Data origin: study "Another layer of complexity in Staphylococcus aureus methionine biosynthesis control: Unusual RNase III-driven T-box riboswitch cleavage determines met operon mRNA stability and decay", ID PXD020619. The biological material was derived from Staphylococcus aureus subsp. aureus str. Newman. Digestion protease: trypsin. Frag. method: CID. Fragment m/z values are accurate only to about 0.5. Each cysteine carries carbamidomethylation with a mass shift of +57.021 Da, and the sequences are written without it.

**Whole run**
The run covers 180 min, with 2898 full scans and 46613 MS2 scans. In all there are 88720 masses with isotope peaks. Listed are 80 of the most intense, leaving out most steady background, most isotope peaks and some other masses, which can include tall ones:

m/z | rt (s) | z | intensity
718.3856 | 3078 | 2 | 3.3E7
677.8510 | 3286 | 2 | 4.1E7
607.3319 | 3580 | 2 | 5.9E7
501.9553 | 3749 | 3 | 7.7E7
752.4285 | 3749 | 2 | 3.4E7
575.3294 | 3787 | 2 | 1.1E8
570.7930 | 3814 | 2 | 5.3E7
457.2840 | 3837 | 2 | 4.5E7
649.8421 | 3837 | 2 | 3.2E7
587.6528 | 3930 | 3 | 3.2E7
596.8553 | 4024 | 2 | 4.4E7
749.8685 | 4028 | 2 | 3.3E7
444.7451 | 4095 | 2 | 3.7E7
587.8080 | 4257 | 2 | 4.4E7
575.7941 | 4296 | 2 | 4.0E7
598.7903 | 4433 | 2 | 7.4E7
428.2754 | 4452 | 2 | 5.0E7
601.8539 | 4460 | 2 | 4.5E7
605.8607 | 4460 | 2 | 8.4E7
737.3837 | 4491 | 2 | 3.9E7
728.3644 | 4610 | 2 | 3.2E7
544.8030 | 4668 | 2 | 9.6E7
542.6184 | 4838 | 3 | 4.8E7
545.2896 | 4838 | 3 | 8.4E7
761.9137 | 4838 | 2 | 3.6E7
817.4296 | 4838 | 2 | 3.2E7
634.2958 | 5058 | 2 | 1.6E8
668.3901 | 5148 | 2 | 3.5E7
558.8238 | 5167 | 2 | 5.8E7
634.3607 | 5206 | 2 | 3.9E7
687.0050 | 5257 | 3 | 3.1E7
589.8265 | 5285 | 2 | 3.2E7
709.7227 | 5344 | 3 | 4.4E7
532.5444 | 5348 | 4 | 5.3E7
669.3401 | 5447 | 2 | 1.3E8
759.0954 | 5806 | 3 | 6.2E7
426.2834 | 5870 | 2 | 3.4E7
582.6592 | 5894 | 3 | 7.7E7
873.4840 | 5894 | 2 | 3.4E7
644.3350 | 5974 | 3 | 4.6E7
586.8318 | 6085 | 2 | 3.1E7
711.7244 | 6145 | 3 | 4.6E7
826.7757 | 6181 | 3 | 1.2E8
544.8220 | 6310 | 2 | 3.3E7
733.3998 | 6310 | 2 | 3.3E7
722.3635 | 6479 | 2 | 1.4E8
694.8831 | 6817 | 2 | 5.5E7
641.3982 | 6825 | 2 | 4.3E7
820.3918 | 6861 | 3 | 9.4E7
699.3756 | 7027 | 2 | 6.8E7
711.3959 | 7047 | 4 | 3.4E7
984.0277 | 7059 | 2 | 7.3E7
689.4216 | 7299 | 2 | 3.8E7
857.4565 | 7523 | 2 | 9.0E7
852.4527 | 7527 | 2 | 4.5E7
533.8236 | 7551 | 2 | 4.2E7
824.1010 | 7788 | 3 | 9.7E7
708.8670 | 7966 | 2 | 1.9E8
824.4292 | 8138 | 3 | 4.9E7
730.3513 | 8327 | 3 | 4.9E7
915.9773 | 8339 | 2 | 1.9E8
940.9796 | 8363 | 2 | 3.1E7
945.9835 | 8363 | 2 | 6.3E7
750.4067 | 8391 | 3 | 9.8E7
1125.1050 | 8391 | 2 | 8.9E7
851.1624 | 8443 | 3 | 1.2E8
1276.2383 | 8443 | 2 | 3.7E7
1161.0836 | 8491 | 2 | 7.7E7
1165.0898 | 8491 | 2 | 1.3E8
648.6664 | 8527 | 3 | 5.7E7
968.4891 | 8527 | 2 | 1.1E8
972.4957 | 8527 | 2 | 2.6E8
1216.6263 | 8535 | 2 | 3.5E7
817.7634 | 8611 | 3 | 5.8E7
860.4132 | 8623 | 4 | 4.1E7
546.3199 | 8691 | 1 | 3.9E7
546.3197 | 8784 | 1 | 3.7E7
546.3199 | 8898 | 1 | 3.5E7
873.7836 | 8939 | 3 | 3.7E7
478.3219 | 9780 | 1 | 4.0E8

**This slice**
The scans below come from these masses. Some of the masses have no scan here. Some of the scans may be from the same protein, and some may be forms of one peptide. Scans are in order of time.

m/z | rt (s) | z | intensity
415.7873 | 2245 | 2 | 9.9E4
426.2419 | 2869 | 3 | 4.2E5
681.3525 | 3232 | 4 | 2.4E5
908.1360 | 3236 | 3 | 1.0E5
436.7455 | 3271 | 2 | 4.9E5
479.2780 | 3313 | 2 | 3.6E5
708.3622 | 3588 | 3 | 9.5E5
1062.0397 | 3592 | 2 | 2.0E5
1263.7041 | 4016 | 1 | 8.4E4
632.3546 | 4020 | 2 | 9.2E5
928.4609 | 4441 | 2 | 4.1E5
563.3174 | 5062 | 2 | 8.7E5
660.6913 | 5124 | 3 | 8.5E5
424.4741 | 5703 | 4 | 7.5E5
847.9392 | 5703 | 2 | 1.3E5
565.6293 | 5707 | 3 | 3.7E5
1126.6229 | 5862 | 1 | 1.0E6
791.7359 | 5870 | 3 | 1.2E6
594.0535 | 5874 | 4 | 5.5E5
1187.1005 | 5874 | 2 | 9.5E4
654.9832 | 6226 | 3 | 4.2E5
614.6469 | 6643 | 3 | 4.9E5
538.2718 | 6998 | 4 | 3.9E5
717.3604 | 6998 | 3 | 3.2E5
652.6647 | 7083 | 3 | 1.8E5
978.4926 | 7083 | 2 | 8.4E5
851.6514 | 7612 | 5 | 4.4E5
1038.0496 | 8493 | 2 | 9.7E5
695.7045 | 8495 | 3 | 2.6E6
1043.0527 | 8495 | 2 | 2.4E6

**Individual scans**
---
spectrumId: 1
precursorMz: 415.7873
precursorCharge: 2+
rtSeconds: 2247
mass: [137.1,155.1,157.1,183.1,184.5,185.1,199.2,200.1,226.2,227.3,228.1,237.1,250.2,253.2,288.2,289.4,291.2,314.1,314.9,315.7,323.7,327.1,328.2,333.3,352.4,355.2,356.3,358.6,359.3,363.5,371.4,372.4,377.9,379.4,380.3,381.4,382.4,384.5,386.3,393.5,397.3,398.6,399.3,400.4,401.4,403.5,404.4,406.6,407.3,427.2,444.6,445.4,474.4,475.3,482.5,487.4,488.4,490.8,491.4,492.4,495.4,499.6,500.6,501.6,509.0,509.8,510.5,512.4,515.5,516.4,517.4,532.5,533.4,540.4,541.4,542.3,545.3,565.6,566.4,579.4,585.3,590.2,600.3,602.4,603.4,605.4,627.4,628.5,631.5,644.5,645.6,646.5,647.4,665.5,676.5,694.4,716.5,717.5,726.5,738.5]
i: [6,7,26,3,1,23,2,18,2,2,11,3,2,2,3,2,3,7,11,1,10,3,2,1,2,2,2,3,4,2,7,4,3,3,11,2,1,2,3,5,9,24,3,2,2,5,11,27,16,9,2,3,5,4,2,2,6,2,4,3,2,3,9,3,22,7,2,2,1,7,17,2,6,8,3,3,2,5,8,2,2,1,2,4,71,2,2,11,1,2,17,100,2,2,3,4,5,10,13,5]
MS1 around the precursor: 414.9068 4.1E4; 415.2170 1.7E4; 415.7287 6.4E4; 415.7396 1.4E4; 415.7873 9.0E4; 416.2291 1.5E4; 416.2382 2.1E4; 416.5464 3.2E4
Sequence: AIELLK[Label:13C(6)15N(2)]K[Label:13C(6)15N(2)]
Confidence: high, 98%
Other possibilities: none
From: Arginine--tRNA ligase (argS, A6QER9)
Labelled peaks: {"646.5": "y5", "406.6": "precursor-H2O++", "157.1": "a2", "185.1": "b2", "517.4": "y4", "314.9": "y5-H2O++", "380.3": "y6++", "628.5": "y5-H2O", "404.4": "y3", "323.7": "y5++", "427.2": "b4", "540.4": "b5", "155.1": "y1", "676.5": "b6", "541.4": "b5 M+1", "399.3": "a4", "291.2": "y2", "647.4": "y5 M+1"}

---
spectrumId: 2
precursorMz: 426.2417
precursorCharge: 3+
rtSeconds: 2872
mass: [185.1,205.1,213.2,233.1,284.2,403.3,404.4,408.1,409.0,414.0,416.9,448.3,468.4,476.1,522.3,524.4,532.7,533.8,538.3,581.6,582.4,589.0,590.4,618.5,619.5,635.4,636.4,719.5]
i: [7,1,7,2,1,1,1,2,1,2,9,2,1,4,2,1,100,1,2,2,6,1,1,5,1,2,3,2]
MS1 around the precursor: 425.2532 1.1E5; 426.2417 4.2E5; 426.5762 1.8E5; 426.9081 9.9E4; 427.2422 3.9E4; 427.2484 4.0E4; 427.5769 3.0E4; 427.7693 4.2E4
Sequence: LVIDR[Label:13C(6)15N(4)]ENEIR[Label:13C(6)15N(4)]
Confidence: medium, 80%
Other possibilities: none
From: DNA topoisomerase 1 (topA, Q99UM1), if the peptide is right
Labelled peaks: {"532.7": "y8++", "416.9": "b7-H2O++", "213.2": "b2", "582.4": "y9++", "476.1": "y7++"}

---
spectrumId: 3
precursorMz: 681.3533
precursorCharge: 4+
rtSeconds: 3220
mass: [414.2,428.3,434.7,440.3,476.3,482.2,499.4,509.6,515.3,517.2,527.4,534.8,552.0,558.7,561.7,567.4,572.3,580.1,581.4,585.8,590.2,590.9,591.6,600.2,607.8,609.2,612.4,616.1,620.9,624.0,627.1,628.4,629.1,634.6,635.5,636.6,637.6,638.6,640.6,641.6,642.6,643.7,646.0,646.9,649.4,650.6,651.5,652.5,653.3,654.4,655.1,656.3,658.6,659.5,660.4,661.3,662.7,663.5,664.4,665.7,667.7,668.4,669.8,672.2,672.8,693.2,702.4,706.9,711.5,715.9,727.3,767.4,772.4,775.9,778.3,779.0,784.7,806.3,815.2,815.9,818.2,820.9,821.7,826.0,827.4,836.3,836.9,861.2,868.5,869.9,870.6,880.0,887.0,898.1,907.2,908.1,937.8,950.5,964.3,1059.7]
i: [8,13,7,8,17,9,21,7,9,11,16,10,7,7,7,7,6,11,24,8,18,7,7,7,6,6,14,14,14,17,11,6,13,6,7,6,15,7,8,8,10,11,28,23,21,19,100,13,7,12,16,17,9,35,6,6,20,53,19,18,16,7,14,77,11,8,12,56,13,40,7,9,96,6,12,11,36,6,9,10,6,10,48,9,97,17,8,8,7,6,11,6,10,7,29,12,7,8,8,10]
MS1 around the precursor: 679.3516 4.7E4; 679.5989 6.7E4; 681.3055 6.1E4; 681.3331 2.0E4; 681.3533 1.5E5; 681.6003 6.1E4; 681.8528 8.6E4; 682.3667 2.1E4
Sequence: LEQGDK[Label:13C(6)15N(2)]VTATQIEPAQHYTQPPPR[Label:13C(6)15N(4)]
Confidence: high, 99%
Other possibilities: none
From: DNA topoisomerase 1 (topA, Q99UM1)
Labelled peaks: {"651.5": "y11++ or a6", "827.4": "y22+++ or y14-H2O++", "772.4": "y13++", "715.9": "y12++", "476.3": "y4", "711.5": "b13++", "428.3": "b4", "778.3": "b7", "887.0": "y15++", "440.3": "b8++", "950.5": "b9", "868.5": "y7"}

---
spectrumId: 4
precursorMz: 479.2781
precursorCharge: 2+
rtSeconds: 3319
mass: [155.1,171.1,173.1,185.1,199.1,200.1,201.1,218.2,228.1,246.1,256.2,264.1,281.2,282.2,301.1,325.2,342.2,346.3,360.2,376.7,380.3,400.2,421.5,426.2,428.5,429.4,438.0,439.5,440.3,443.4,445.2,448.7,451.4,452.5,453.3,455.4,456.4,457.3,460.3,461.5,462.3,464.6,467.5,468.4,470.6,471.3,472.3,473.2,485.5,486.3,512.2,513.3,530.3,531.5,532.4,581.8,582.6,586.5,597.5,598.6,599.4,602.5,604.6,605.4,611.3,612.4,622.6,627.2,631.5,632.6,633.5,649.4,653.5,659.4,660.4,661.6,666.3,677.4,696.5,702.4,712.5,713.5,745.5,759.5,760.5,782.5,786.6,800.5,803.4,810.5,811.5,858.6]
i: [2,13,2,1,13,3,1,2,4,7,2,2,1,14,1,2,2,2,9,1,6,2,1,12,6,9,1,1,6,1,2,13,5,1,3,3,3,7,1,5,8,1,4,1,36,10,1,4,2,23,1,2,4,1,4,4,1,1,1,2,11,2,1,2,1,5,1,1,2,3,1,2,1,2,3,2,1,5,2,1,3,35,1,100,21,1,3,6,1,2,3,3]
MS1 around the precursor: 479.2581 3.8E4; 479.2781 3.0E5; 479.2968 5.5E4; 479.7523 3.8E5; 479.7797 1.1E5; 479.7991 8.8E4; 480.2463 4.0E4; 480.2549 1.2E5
Sequence: VVFNEITK[Label:13C(6)15N(2)]
Confidence: high, 98%
Other possibilities: none
From: DNA topoisomerase 1 (topA, Q99UM1)
Labelled peaks: {"759.5": "y6", "470.6": "precursor-H2O++", "760.5": "y6 M+1", "171.1": "a2", "199.1": "b2", "612.4": "y5", "858.6": "y7", "786.6": "b7-NH3"}

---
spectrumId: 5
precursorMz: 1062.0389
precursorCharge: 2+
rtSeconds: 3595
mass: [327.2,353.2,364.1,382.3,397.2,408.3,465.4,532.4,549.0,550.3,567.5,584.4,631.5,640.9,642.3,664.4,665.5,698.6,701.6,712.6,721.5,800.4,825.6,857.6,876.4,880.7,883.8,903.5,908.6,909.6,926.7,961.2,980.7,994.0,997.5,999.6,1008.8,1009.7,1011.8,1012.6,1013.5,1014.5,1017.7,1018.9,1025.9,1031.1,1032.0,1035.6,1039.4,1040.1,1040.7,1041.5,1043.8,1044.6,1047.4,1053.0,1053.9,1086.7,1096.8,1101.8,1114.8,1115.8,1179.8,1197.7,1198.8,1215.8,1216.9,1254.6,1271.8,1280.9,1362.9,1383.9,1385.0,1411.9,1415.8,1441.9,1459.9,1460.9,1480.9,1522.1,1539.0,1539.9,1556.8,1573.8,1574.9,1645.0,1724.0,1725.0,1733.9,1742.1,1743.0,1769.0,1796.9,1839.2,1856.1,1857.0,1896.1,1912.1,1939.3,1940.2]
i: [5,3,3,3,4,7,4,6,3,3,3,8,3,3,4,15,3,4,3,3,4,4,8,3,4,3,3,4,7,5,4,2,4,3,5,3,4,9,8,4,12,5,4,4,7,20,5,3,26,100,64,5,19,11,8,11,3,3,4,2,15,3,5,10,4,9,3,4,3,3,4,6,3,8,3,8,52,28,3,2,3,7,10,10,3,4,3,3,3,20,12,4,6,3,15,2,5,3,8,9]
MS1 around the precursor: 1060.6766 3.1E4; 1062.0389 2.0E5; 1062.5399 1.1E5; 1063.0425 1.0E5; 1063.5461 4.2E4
Sequence: TR[Label:13C(6)15N(4)]NPANPFTTSTLQQEAAR[Label:13C(6)15N(4)]
Confidence: high, 99%
Other possibilities: none
From: DNA topoisomerase 1 (topA, Q99UM1)
Labelled peaks: {"1459.9": "y13", "1460.9": "y13 M+1", "1742.1": "y16", "1856.1": "y17", "1114.8": "y10", "664.4": "b6", "1743.0": "y16 M+1", "1013.5": "y9", "1053.0": "precursor-H2O++", "1573.8": "y14", "1556.8": "y14-NH3", "1197.7": "b11", "1215.8": "y11", "1009.7": "b9", "1940.2": "b18 M+1", "825.6": "y7", "1939.3": "b18", "1441.9": "y13-H2O", "1411.9": "b13", "584.4": "y5", "1011.8": "y18++", "1539.9": "b14", "1796.9": "b16", "1383.9": "a13", "532.4": "b5-H2O", "1179.8": "b11-H2O", "327.2": "y3", "1014.5": "y9 M+1", "1362.9": "y12", "926.7": "y8", "1769.0": "a16", "1645.0": "y15", "1096.8": "y10-H2O", "1216.9": "y11 M+1", "880.7": "a8", "382.3": "b3", "1115.8": "y10 M+1", "1724.0": "y16-H2O", "1574.9": "y14 M+1", "665.5": "b6 M+1", "550.3": "b5", "567.5": "y5-NH3", "712.6": "y6", "1280.9": "b12-H2O", "1857.0": "y17 M+1"}

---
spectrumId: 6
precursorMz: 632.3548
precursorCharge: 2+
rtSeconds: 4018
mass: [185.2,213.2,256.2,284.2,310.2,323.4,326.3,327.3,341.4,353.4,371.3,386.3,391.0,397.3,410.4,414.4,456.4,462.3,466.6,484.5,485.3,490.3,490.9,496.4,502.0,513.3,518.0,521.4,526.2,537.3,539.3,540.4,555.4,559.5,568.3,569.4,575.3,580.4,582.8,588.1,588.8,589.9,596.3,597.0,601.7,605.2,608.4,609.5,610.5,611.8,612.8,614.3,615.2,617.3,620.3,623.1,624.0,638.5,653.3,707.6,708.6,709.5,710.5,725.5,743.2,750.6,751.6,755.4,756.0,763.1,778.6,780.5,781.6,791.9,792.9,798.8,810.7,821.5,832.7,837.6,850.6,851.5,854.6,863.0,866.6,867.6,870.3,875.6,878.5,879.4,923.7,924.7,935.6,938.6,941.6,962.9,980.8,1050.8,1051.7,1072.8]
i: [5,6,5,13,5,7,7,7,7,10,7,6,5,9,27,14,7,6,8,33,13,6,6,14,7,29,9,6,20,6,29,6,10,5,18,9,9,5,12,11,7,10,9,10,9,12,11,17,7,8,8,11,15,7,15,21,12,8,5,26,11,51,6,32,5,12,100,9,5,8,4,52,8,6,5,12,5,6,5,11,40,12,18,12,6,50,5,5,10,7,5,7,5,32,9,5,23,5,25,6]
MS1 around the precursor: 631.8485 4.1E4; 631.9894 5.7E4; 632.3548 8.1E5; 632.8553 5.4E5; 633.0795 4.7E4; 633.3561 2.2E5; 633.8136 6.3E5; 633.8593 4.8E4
Sequence: ADNLVIVESPAK[Label:13C(6)15N(2)]
Confidence: high, 99%
Other possibilities: none
From: DNA topoisomerase 1 (topA, Q99UM1)
Labelled peaks: {"751.6": "y7", "850.6": "y8", "725.5": "b7", "539.3": "y5", "513.3": "b5", "410.4": "y4", "707.6": "b7-H2O", "854.6": "b8", "609.5": "b6-NH3", "496.4": "b5-NH3", "414.4": "b4", "284.2": "b3-NH3", "851.5": "y8 M+1", "608.4": "b6-H2O", "837.6": "b8-NH3", "708.6": "b7-H2O M+1", "597.0": "y11++", "397.3": "b4-NH3", "941.6": "b9", "638.5": "y6", "924.7": "b9-NH3", "323.4": "y3", "610.5": "b6-NH3 M+1", "386.3": "a4", "521.4": "y5-H2O", "540.4": "y5 M+1", "832.7": "y8-H2O", "923.7": "b9-H2O"}

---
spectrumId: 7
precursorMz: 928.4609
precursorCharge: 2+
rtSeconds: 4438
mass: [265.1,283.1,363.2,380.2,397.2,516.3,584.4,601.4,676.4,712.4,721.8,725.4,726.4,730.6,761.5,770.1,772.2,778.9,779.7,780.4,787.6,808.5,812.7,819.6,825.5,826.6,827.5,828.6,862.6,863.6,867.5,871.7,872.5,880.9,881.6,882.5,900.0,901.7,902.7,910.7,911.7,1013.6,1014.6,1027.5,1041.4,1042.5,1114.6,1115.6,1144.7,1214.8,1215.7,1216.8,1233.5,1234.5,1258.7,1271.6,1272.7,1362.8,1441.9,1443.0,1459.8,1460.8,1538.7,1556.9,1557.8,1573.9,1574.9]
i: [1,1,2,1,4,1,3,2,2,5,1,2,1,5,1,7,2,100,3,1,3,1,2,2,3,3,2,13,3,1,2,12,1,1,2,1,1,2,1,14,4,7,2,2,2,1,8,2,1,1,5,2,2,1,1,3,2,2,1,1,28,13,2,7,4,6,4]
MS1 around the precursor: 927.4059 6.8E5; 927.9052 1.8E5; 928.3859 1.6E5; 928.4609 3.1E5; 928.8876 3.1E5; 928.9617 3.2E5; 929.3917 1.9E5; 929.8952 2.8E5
Relative to scan 5, the neutral mass is about 267.16 Da lighter. Recurring here: scan 5's y5, y6, y10, y11, y13 and y14. Shifted by that mass: that scan's b6 to 397.2 (b4 here), b13 to 1144.7 (b11 here), b14 to 1272.7 (b12 here).
Sequence: NPANPFTTSTLQQEAAR[Label:13C(6)15N(4)]
Confidence: high, 99%
Other possibilities: none
From: DNA topoisomerase 1 (topA, Q99UM1)
Labelled peaks: {"1459.8": "y13", "1460.8": "y13 M+1", "871.7": "y16++", "1114.6": "y10", "1556.9": "y14-NH3", "1573.9": "y14", "1215.7": "y11", "730.6": "y13++", "712.4": "y6", "1557.8": "y14-NH3 M+1", "1574.9": "y14 M+1", "397.2": "b4", "787.6": "y14++", "862.6": "y16-H2O++", "584.4": "y5", "1115.6": "y10 M+1", "1272.7": "b12", "1216.8": "y11 M+1", "1144.7": "b11"}

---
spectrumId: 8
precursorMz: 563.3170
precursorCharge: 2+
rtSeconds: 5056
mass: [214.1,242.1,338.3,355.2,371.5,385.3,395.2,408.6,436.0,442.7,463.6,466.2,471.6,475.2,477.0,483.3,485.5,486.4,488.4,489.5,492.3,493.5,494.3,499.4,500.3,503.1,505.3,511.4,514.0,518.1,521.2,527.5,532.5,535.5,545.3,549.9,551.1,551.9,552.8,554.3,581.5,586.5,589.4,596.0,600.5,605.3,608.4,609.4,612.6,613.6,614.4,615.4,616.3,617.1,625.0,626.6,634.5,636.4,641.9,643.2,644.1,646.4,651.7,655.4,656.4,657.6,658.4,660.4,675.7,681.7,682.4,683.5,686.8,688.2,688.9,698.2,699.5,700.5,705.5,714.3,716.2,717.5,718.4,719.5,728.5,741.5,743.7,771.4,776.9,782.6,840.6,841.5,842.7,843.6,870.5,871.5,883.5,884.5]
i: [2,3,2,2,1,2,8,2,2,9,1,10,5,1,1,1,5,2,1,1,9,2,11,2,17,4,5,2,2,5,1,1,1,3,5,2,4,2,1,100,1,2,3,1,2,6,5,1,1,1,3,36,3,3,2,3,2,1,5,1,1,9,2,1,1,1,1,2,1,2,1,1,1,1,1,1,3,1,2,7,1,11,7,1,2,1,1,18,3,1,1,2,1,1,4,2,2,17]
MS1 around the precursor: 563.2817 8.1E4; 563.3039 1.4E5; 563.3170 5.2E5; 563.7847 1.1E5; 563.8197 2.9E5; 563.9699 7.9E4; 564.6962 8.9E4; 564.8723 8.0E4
Sequence: QILGVDPAFR[Label:13C(6)15N(4)]
Confidence: high, 99%
Other possibilities: none
From: S1 RNA binding domain protein (NWMN_1969, A0A0H3KHW5)
Labelled peaks: {"554.3": "precursor-H2O++", "615.4": "y5", "771.4": "y7", "500.3": "y4", "884.5": "y8", "494.3": "b5-NH3", "442.7": "y8++", "395.2": "b4-NH3", "714.3": "y6", "608.4": "b6-H2O", "616.3": "y5 M+1", "242.1": "b2", "338.3": "b3-NH3", "705.5": "b7-H2O", "214.1": "a2", "511.4": "b5", "385.3": "y3-H2O", "355.2": "b3"}

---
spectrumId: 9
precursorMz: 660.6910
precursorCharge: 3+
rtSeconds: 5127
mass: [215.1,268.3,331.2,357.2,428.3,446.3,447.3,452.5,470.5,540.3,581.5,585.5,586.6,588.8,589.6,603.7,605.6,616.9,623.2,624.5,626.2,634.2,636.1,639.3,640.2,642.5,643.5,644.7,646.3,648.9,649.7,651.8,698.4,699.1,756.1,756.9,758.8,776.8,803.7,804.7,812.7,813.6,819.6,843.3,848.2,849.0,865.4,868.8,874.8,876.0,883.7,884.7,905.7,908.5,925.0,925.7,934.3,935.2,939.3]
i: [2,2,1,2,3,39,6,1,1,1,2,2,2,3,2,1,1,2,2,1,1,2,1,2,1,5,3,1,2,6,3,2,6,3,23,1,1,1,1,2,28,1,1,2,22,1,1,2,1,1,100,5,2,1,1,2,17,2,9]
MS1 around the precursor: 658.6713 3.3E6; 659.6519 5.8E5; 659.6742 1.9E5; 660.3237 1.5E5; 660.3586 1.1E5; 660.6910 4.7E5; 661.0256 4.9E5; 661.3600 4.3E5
Sequence: ITAALDGDQFEITNVTK[Label:13C(6)15N(2)]K[Label:13C(6)15N(2)]
Confidence: high, 99%
Other possibilities: none
From: DNA topoisomerase 1 (topA, Q99UM1)
Labelled peaks: {"883.7": "y16++", "812.7": "y14++", "756.1": "y13++", "848.2": "y15++", "934.3": "y17++", "698.4": "y12++", "642.5": "b7", "643.5": "b7 M+1", "623.2": "y17+++"}

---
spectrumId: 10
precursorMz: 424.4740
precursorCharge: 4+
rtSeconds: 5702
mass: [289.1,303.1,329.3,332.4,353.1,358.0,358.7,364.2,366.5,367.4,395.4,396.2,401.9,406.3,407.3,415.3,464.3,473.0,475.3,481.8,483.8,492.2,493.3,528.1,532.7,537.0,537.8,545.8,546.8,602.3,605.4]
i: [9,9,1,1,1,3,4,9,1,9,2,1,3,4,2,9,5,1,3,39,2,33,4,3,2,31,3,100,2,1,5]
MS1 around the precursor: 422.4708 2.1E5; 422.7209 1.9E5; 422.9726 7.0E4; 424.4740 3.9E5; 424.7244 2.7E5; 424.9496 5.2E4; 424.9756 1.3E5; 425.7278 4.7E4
Sequence: ITNYIQDLASHFHK[Label:13C(6)15N(2)]
Confidence: high, 99%
Other possibilities: none
From: Arginine--tRNA ligase (argS, A6QER9)
Labelled peaks: {"545.8": "y9++", "492.2": "b4", "367.4": "b6++", "415.3": "y7-H2O++", "303.1": "b5++", "289.1": "y4++", "364.2": "y9+++", "605.4": "b5", "493.3": "b4 M+1"}

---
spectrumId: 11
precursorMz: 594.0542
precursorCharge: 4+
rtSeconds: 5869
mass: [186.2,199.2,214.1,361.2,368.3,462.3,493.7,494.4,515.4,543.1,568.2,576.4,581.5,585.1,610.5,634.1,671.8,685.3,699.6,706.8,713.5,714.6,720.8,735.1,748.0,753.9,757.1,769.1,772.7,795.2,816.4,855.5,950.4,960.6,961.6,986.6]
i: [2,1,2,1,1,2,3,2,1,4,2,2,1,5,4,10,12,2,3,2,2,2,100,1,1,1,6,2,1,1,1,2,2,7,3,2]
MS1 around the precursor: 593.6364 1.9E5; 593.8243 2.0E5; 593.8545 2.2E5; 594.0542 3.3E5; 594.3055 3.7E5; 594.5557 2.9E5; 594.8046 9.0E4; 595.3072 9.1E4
Sequence: NVFLASDPDR[Label:13C(6)15N(4)]EGEAIAWHLSK[Label:13C(6)15N(2)]
Confidence: fairly high, 85%
Other possibilities: none
From: DNA topoisomerase 1 (topA, Q99UM1)
Labelled peaks: {"720.8": "b13++ or y19+++", "671.8": "y18+++", "634.1": "y17+++", "610.5": "y16+++", "543.1": "y14+++"}

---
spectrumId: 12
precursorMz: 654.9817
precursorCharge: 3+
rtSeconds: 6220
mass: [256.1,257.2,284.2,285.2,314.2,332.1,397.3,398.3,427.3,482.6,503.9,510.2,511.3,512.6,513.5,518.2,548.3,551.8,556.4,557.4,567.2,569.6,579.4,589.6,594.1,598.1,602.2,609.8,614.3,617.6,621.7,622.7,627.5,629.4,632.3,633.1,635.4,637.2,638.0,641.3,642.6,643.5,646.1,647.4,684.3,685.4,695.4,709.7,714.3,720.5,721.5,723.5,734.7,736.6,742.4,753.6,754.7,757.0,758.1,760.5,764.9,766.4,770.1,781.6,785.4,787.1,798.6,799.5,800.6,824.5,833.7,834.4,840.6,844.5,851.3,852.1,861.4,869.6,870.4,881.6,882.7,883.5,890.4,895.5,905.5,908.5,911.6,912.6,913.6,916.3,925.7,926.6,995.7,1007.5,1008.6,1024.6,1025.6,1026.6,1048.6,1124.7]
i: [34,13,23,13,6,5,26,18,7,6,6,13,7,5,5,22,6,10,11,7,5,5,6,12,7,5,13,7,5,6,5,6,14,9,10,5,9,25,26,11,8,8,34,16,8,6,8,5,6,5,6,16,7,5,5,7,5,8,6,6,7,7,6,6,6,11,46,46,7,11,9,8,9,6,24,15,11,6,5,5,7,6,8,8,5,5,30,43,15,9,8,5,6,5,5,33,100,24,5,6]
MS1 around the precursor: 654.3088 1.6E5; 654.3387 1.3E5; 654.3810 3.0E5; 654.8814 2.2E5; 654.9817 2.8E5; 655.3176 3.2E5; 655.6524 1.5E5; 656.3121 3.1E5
Sequence: NFK[Label:13C(6)15N(2)]PEEYWTIEGEFR[Label:13C(6)15N(4)]
Confidence: fairly high, 90%
Other possibilities: none
From: DNA topoisomerase 1 (topA, Q99UM1)
Labelled peaks: {"518.2": "y4", "723.5": "b11++", "647.4": "y5", "602.2": "b9++", "861.4": "y7", "551.8": "b8++", "629.4": "y5-H2O", "753.6": "b6", "760.5": "y6"}

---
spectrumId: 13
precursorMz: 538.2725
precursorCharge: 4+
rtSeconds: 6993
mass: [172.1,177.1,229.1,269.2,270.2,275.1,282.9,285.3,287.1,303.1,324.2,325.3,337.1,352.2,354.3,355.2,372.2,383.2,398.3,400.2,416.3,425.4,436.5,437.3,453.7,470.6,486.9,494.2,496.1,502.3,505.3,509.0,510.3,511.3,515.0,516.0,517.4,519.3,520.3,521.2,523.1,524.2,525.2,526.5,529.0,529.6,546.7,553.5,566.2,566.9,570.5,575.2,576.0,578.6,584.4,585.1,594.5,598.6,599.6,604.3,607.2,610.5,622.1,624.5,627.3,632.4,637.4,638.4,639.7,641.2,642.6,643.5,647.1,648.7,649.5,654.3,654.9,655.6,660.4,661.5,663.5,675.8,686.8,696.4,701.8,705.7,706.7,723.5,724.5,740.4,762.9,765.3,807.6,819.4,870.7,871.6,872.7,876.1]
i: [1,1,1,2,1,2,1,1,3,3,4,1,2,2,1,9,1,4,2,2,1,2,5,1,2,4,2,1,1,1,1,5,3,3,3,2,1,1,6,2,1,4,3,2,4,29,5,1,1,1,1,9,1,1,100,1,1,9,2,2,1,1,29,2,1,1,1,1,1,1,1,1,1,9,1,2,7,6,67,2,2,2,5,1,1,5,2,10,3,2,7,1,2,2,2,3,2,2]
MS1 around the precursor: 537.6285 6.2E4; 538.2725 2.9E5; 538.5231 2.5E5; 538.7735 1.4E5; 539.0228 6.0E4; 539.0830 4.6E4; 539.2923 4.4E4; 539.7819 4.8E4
Sequence: GNDILIDLFGADHHGYINR[Label:13C(6)15N(4)]
Confidence: high, 99%
Other possibilities: none
From: Arginine--tRNA ligase (argS, A6QER9)
Labelled peaks: {"584.4": "y15+++", "660.4": "y17+++", "622.1": "y16+++", "529.6": "b10++", "723.5": "b7-H2O", "575.2": "y4 or y10++", "648.7": "y11++", "762.9": "y13++", "383.2": "b4-NH3", "724.5": "b7-H2O M+1", "287.1": "b3", "876.1": "y15++", "819.4": "y14++"}

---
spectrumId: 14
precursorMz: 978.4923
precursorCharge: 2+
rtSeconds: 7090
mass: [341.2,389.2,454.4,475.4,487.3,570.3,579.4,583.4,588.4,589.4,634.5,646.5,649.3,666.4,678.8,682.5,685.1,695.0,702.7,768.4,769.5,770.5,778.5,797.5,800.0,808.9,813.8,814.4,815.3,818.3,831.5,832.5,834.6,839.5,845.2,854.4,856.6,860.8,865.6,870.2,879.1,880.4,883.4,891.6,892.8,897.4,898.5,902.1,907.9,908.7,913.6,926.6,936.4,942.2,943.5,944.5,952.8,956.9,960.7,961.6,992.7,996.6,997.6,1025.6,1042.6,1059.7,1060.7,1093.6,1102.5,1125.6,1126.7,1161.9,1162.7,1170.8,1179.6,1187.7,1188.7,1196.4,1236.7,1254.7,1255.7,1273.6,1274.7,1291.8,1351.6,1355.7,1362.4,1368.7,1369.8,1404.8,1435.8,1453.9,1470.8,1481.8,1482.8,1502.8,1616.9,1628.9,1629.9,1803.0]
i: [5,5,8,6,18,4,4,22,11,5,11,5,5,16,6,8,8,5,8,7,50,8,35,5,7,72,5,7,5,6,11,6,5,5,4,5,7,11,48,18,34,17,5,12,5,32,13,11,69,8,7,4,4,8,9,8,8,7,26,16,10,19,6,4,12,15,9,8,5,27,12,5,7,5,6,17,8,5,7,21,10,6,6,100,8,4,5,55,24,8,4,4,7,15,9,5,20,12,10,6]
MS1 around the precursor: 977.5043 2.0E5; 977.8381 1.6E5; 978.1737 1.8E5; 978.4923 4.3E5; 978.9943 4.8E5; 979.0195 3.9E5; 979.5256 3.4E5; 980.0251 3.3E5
Sequence: AQQFINEEVQSVEDAIK[Label:13C(6)15N(2)]
Confidence: high, 99%
Other possibilities: none
From: S1 RNA binding domain protein (NWMN_1969, A0A0H3KHW5)
Labelled peaks: {"1368.7": "y12", "769.5": "y7", "879.1": "y15++", "897.4": "y8", "1125.6": "y10", "1369.8": "y12 M+1", "583.4": "y5", "1254.7": "y11", "996.6": "y9", "870.2": "y15-H2O++", "1187.7": "b10", "880.4": "y8-NH3", "1059.7": "b9", "1481.8": "y13", "898.5": "y8 M+1", "1126.7": "y10 M+1", "1628.9": "y14", "1042.6": "b9-NH3", "588.4": "b5", "831.5": "b7", "1255.7": "y11 M+1", "1629.9": "y14 M+1", "1060.7": "b9 M+1", "943.5": "b8-NH3", "1482.8": "y13 M+1", "682.5": "y6", "770.5": "y7 M+1", "1188.7": "b10 M+1", "454.4": "y4", "814.4": "b7-NH3", "1236.7": "y11-H2O", "997.6": "y9 M+1", "475.4": "b4", "832.5": "b7 M+1", "1274.7": "b11", "589.4": "b5 M+1", "1502.8": "b13", "1355.7": "b12-H2O", "570.3": "b5-H2O"}

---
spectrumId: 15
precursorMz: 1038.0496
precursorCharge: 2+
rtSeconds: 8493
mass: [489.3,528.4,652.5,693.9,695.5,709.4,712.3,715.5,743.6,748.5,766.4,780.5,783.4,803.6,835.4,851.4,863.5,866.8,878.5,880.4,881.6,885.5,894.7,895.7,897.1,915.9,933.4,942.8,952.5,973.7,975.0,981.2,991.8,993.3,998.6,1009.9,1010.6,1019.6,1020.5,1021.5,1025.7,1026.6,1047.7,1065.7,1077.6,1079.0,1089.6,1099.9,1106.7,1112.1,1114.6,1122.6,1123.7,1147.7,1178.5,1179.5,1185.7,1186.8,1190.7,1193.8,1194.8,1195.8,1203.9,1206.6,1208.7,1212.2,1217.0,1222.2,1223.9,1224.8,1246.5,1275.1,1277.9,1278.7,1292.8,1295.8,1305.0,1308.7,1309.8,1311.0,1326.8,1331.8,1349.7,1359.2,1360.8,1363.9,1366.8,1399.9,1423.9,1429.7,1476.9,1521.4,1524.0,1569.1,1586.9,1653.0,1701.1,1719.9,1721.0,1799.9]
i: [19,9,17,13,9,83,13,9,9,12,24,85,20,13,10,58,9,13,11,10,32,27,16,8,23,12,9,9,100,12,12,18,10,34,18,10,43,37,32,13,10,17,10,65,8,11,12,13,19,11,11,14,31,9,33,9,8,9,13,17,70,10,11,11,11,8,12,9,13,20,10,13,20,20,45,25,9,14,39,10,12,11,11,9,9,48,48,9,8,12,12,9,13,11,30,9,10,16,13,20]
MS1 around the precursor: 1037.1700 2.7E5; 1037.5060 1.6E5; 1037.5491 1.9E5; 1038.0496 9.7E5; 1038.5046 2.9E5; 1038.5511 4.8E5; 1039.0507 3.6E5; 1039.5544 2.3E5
Sequence: NAAVGDALANILTAAGYNVTR
Confidence: high, 99%
Other possibilities: none
From: Arginine--tRNA ligase (argS, A6QER9)
Labelled peaks: {"952.5": "y9", "780.5": "y7", "709.4": "y6", "1065.7": "y10", "851.4": "y8", "1363.9": "y13", "1366.8": "b15", "1292.8": "y12", "1010.6": "b11", "1123.7": "b12", "1586.9": "b17", "1295.8": "b14", "766.4": "b9-NH3", "1224.8": "b13", "1799.9": "b19", "1278.7": "b14-NH3", "783.4": "b9", "489.3": "y4", "981.2": "y20++", "652.5": "y5", "1719.9": "y17", "1721.0": "y17 M+1", "712.3": "b8", "1476.9": "y14", "1349.7": "b15-NH3", "1206.6": "b13-H2O", "528.4": "b6", "1423.9": "b16"}

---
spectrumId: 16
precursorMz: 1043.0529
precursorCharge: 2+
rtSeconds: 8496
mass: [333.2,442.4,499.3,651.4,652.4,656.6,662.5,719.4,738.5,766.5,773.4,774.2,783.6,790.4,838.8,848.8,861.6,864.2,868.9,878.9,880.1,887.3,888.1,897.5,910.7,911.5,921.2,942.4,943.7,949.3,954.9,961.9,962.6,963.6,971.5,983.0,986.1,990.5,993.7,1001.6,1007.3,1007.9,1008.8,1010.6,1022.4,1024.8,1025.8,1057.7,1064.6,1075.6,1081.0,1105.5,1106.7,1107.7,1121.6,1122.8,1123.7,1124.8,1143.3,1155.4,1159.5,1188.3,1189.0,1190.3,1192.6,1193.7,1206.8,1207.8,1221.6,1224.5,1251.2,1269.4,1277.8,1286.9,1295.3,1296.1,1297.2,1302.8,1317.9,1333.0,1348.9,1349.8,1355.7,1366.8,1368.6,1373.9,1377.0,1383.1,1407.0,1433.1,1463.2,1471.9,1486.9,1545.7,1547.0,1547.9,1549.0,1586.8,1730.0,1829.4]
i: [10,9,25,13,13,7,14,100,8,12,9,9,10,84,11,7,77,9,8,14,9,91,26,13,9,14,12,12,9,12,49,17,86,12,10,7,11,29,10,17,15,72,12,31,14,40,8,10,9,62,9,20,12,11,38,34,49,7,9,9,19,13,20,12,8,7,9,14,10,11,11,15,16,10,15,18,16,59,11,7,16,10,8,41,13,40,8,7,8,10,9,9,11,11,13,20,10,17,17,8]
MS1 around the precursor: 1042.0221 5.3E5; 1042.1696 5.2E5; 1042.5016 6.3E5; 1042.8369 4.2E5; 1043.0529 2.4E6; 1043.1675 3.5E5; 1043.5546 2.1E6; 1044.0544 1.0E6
Compared with scan 15, this peptide measures about 10.01 Da heavier. Shared peaks include scan 15's b9, b11, b12, b15 and b17. Moved by the same mass: that scan's y4 to 499.3, y5 to 662.5, y6 to 719.4, y7 to 790.4, y8 to 861.6.
Sequence: NAAVGDALANILTAAGYNVTR[Label:13C(6)15N(4)]
Confidence: high, 99%
Other possibilities: none
From: Arginine--tRNA ligase (argS, A6QER9)
Labelled peaks: {"719.4": "y6", "962.6": "y9", "790.4": "y7", "861.6": "y8", "1075.6": "y10", "1302.8": "y12", "1123.7": "b12", "1366.8": "b15", "1373.9": "y13", "1010.6": "b11", "499.3": "y4", "1730.0": "y17", "1586.8": "b17", "1348.9": "b15-H2O", "1277.8": "b14-H2O", "662.5": "y5", "897.5": "b10", "766.5": "b9-NH3", "963.6": "y9 M+1", "1486.9": "y14", "986.1": "y20++", "783.6": "b9", "1206.8": "b13-H2O", "773.4": "y7-NH3", "1407.0": "b16-NH3", "1124.8": "b12 M+1"}

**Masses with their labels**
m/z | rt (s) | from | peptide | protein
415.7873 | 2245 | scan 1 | AIELLK[Label:13C(6)15N(2)]K[Label:13C(6)15N(2)] | argS
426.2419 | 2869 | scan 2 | LVIDR[Label:13C(6)15N(4)]ENEIR[Label:13C(6)15N(4)] (uncertain) | topA, if the peptide is right
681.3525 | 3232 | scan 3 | LEQGDK[Label:13C(6)15N(2)]VTATQIEPAQHYTQPPPR[Label:13C(6)15N(4)] | topA
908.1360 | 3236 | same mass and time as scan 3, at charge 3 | LEQGDK[Label:13C(6)15N(2)]VTATQIEPAQHYTQPPPR[Label:13C(6)15N(4)] | topA
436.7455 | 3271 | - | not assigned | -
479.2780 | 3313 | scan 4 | VVFNEITK[Label:13C(6)15N(2)] | topA
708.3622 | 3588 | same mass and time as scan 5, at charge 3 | TR[Label:13C(6)15N(4)]NPANPFTTSTLQQEAAR[Label:13C(6)15N(4)] | topA
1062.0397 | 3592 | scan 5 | TR[Label:13C(6)15N(4)]NPANPFTTSTLQQEAAR[Label:13C(6)15N(4)] | topA
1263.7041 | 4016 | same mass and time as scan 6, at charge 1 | ADNLVIVESPAK[Label:13C(6)15N(2)] | topA
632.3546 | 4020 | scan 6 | ADNLVIVESPAK[Label:13C(6)15N(2)] | topA
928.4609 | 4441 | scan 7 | NPANPFTTSTLQQEAAR[Label:13C(6)15N(4)] | topA
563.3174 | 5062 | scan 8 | QILGVDPAFR[Label:13C(6)15N(4)] | S1 RNA binding domain protein (A0A0H3KHW5)
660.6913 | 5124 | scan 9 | ITAALDGDQFEITNVTK[Label:13C(6)15N(2)]K[Label:13C(6)15N(2)] | topA
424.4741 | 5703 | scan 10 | ITNYIQDLASHFHK[Label:13C(6)15N(2)] | argS
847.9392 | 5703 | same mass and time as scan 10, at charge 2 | ITNYIQDLASHFHK[Label:13C(6)15N(2)] | argS
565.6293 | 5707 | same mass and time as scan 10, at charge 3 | ITNYIQDLASHFHK[Label:13C(6)15N(2)] | argS
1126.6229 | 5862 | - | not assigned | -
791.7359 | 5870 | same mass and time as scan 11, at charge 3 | NVFLASDPDR[Label:13C(6)15N(4)]EGEAIAWHLSK[Label:13C(6)15N(2)] | topA
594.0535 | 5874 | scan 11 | NVFLASDPDR[Label:13C(6)15N(4)]EGEAIAWHLSK[Label:13C(6)15N(2)] | topA
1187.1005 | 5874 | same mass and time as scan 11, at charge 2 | NVFLASDPDR[Label:13C(6)15N(4)]EGEAIAWHLSK[Label:13C(6)15N(2)] | topA
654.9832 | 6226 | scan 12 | NFK[Label:13C(6)15N(2)]PEEYWTIEGEFR[Label:13C(6)15N(4)] | topA
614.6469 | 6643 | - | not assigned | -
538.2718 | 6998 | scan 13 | GNDILIDLFGADHHGYINR[Label:13C(6)15N(4)] | argS
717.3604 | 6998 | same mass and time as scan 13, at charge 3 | GNDILIDLFGADHHGYINR[Label:13C(6)15N(4)] | argS
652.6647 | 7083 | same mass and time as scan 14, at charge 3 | AQQFINEEVQSVEDAIK[Label:13C(6)15N(2)] | S1 RNA binding domain protein (A0A0H3KHW5)
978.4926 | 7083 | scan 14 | AQQFINEEVQSVEDAIK[Label:13C(6)15N(2)] | S1 RNA binding domain protein (A0A0H3KHW5)
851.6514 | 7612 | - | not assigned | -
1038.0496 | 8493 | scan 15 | NAAVGDALANILTAAGYNVTR | argS
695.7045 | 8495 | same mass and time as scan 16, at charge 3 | NAAVGDALANILTAAGYNVTR[Label:13C(6)15N(4)] | argS
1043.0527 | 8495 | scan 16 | NAAVGDALANILTAAGYNVTR[Label:13C(6)15N(4)] | argS

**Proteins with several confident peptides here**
- Scans 1, 10, 13, 15 and 16: 4 peptides of Arginine--tRNA ligase (argS, A6QER9). These scans cover residues 143-163, 329-347, 470-476 and 496-509 of its 553 residues.
- Scans 3, 4, 5, 6, 7, 9, 11 and 12: 8 peptides of DNA topoisomerase 1 (topA, Q99UM1). These scans cover residues 2-13, 76-96, 108-115, 184-198, 227-244, 247-265 and 434-457 of its 689 residues. Scan 2 may belong here too.
- Scans 8 and 14: 2 peptides of S1 RNA binding domain protein (NWMN_1969, A0A0H3KHW5). These scans cover residues 142-158 and 316-325 of its 716 residues.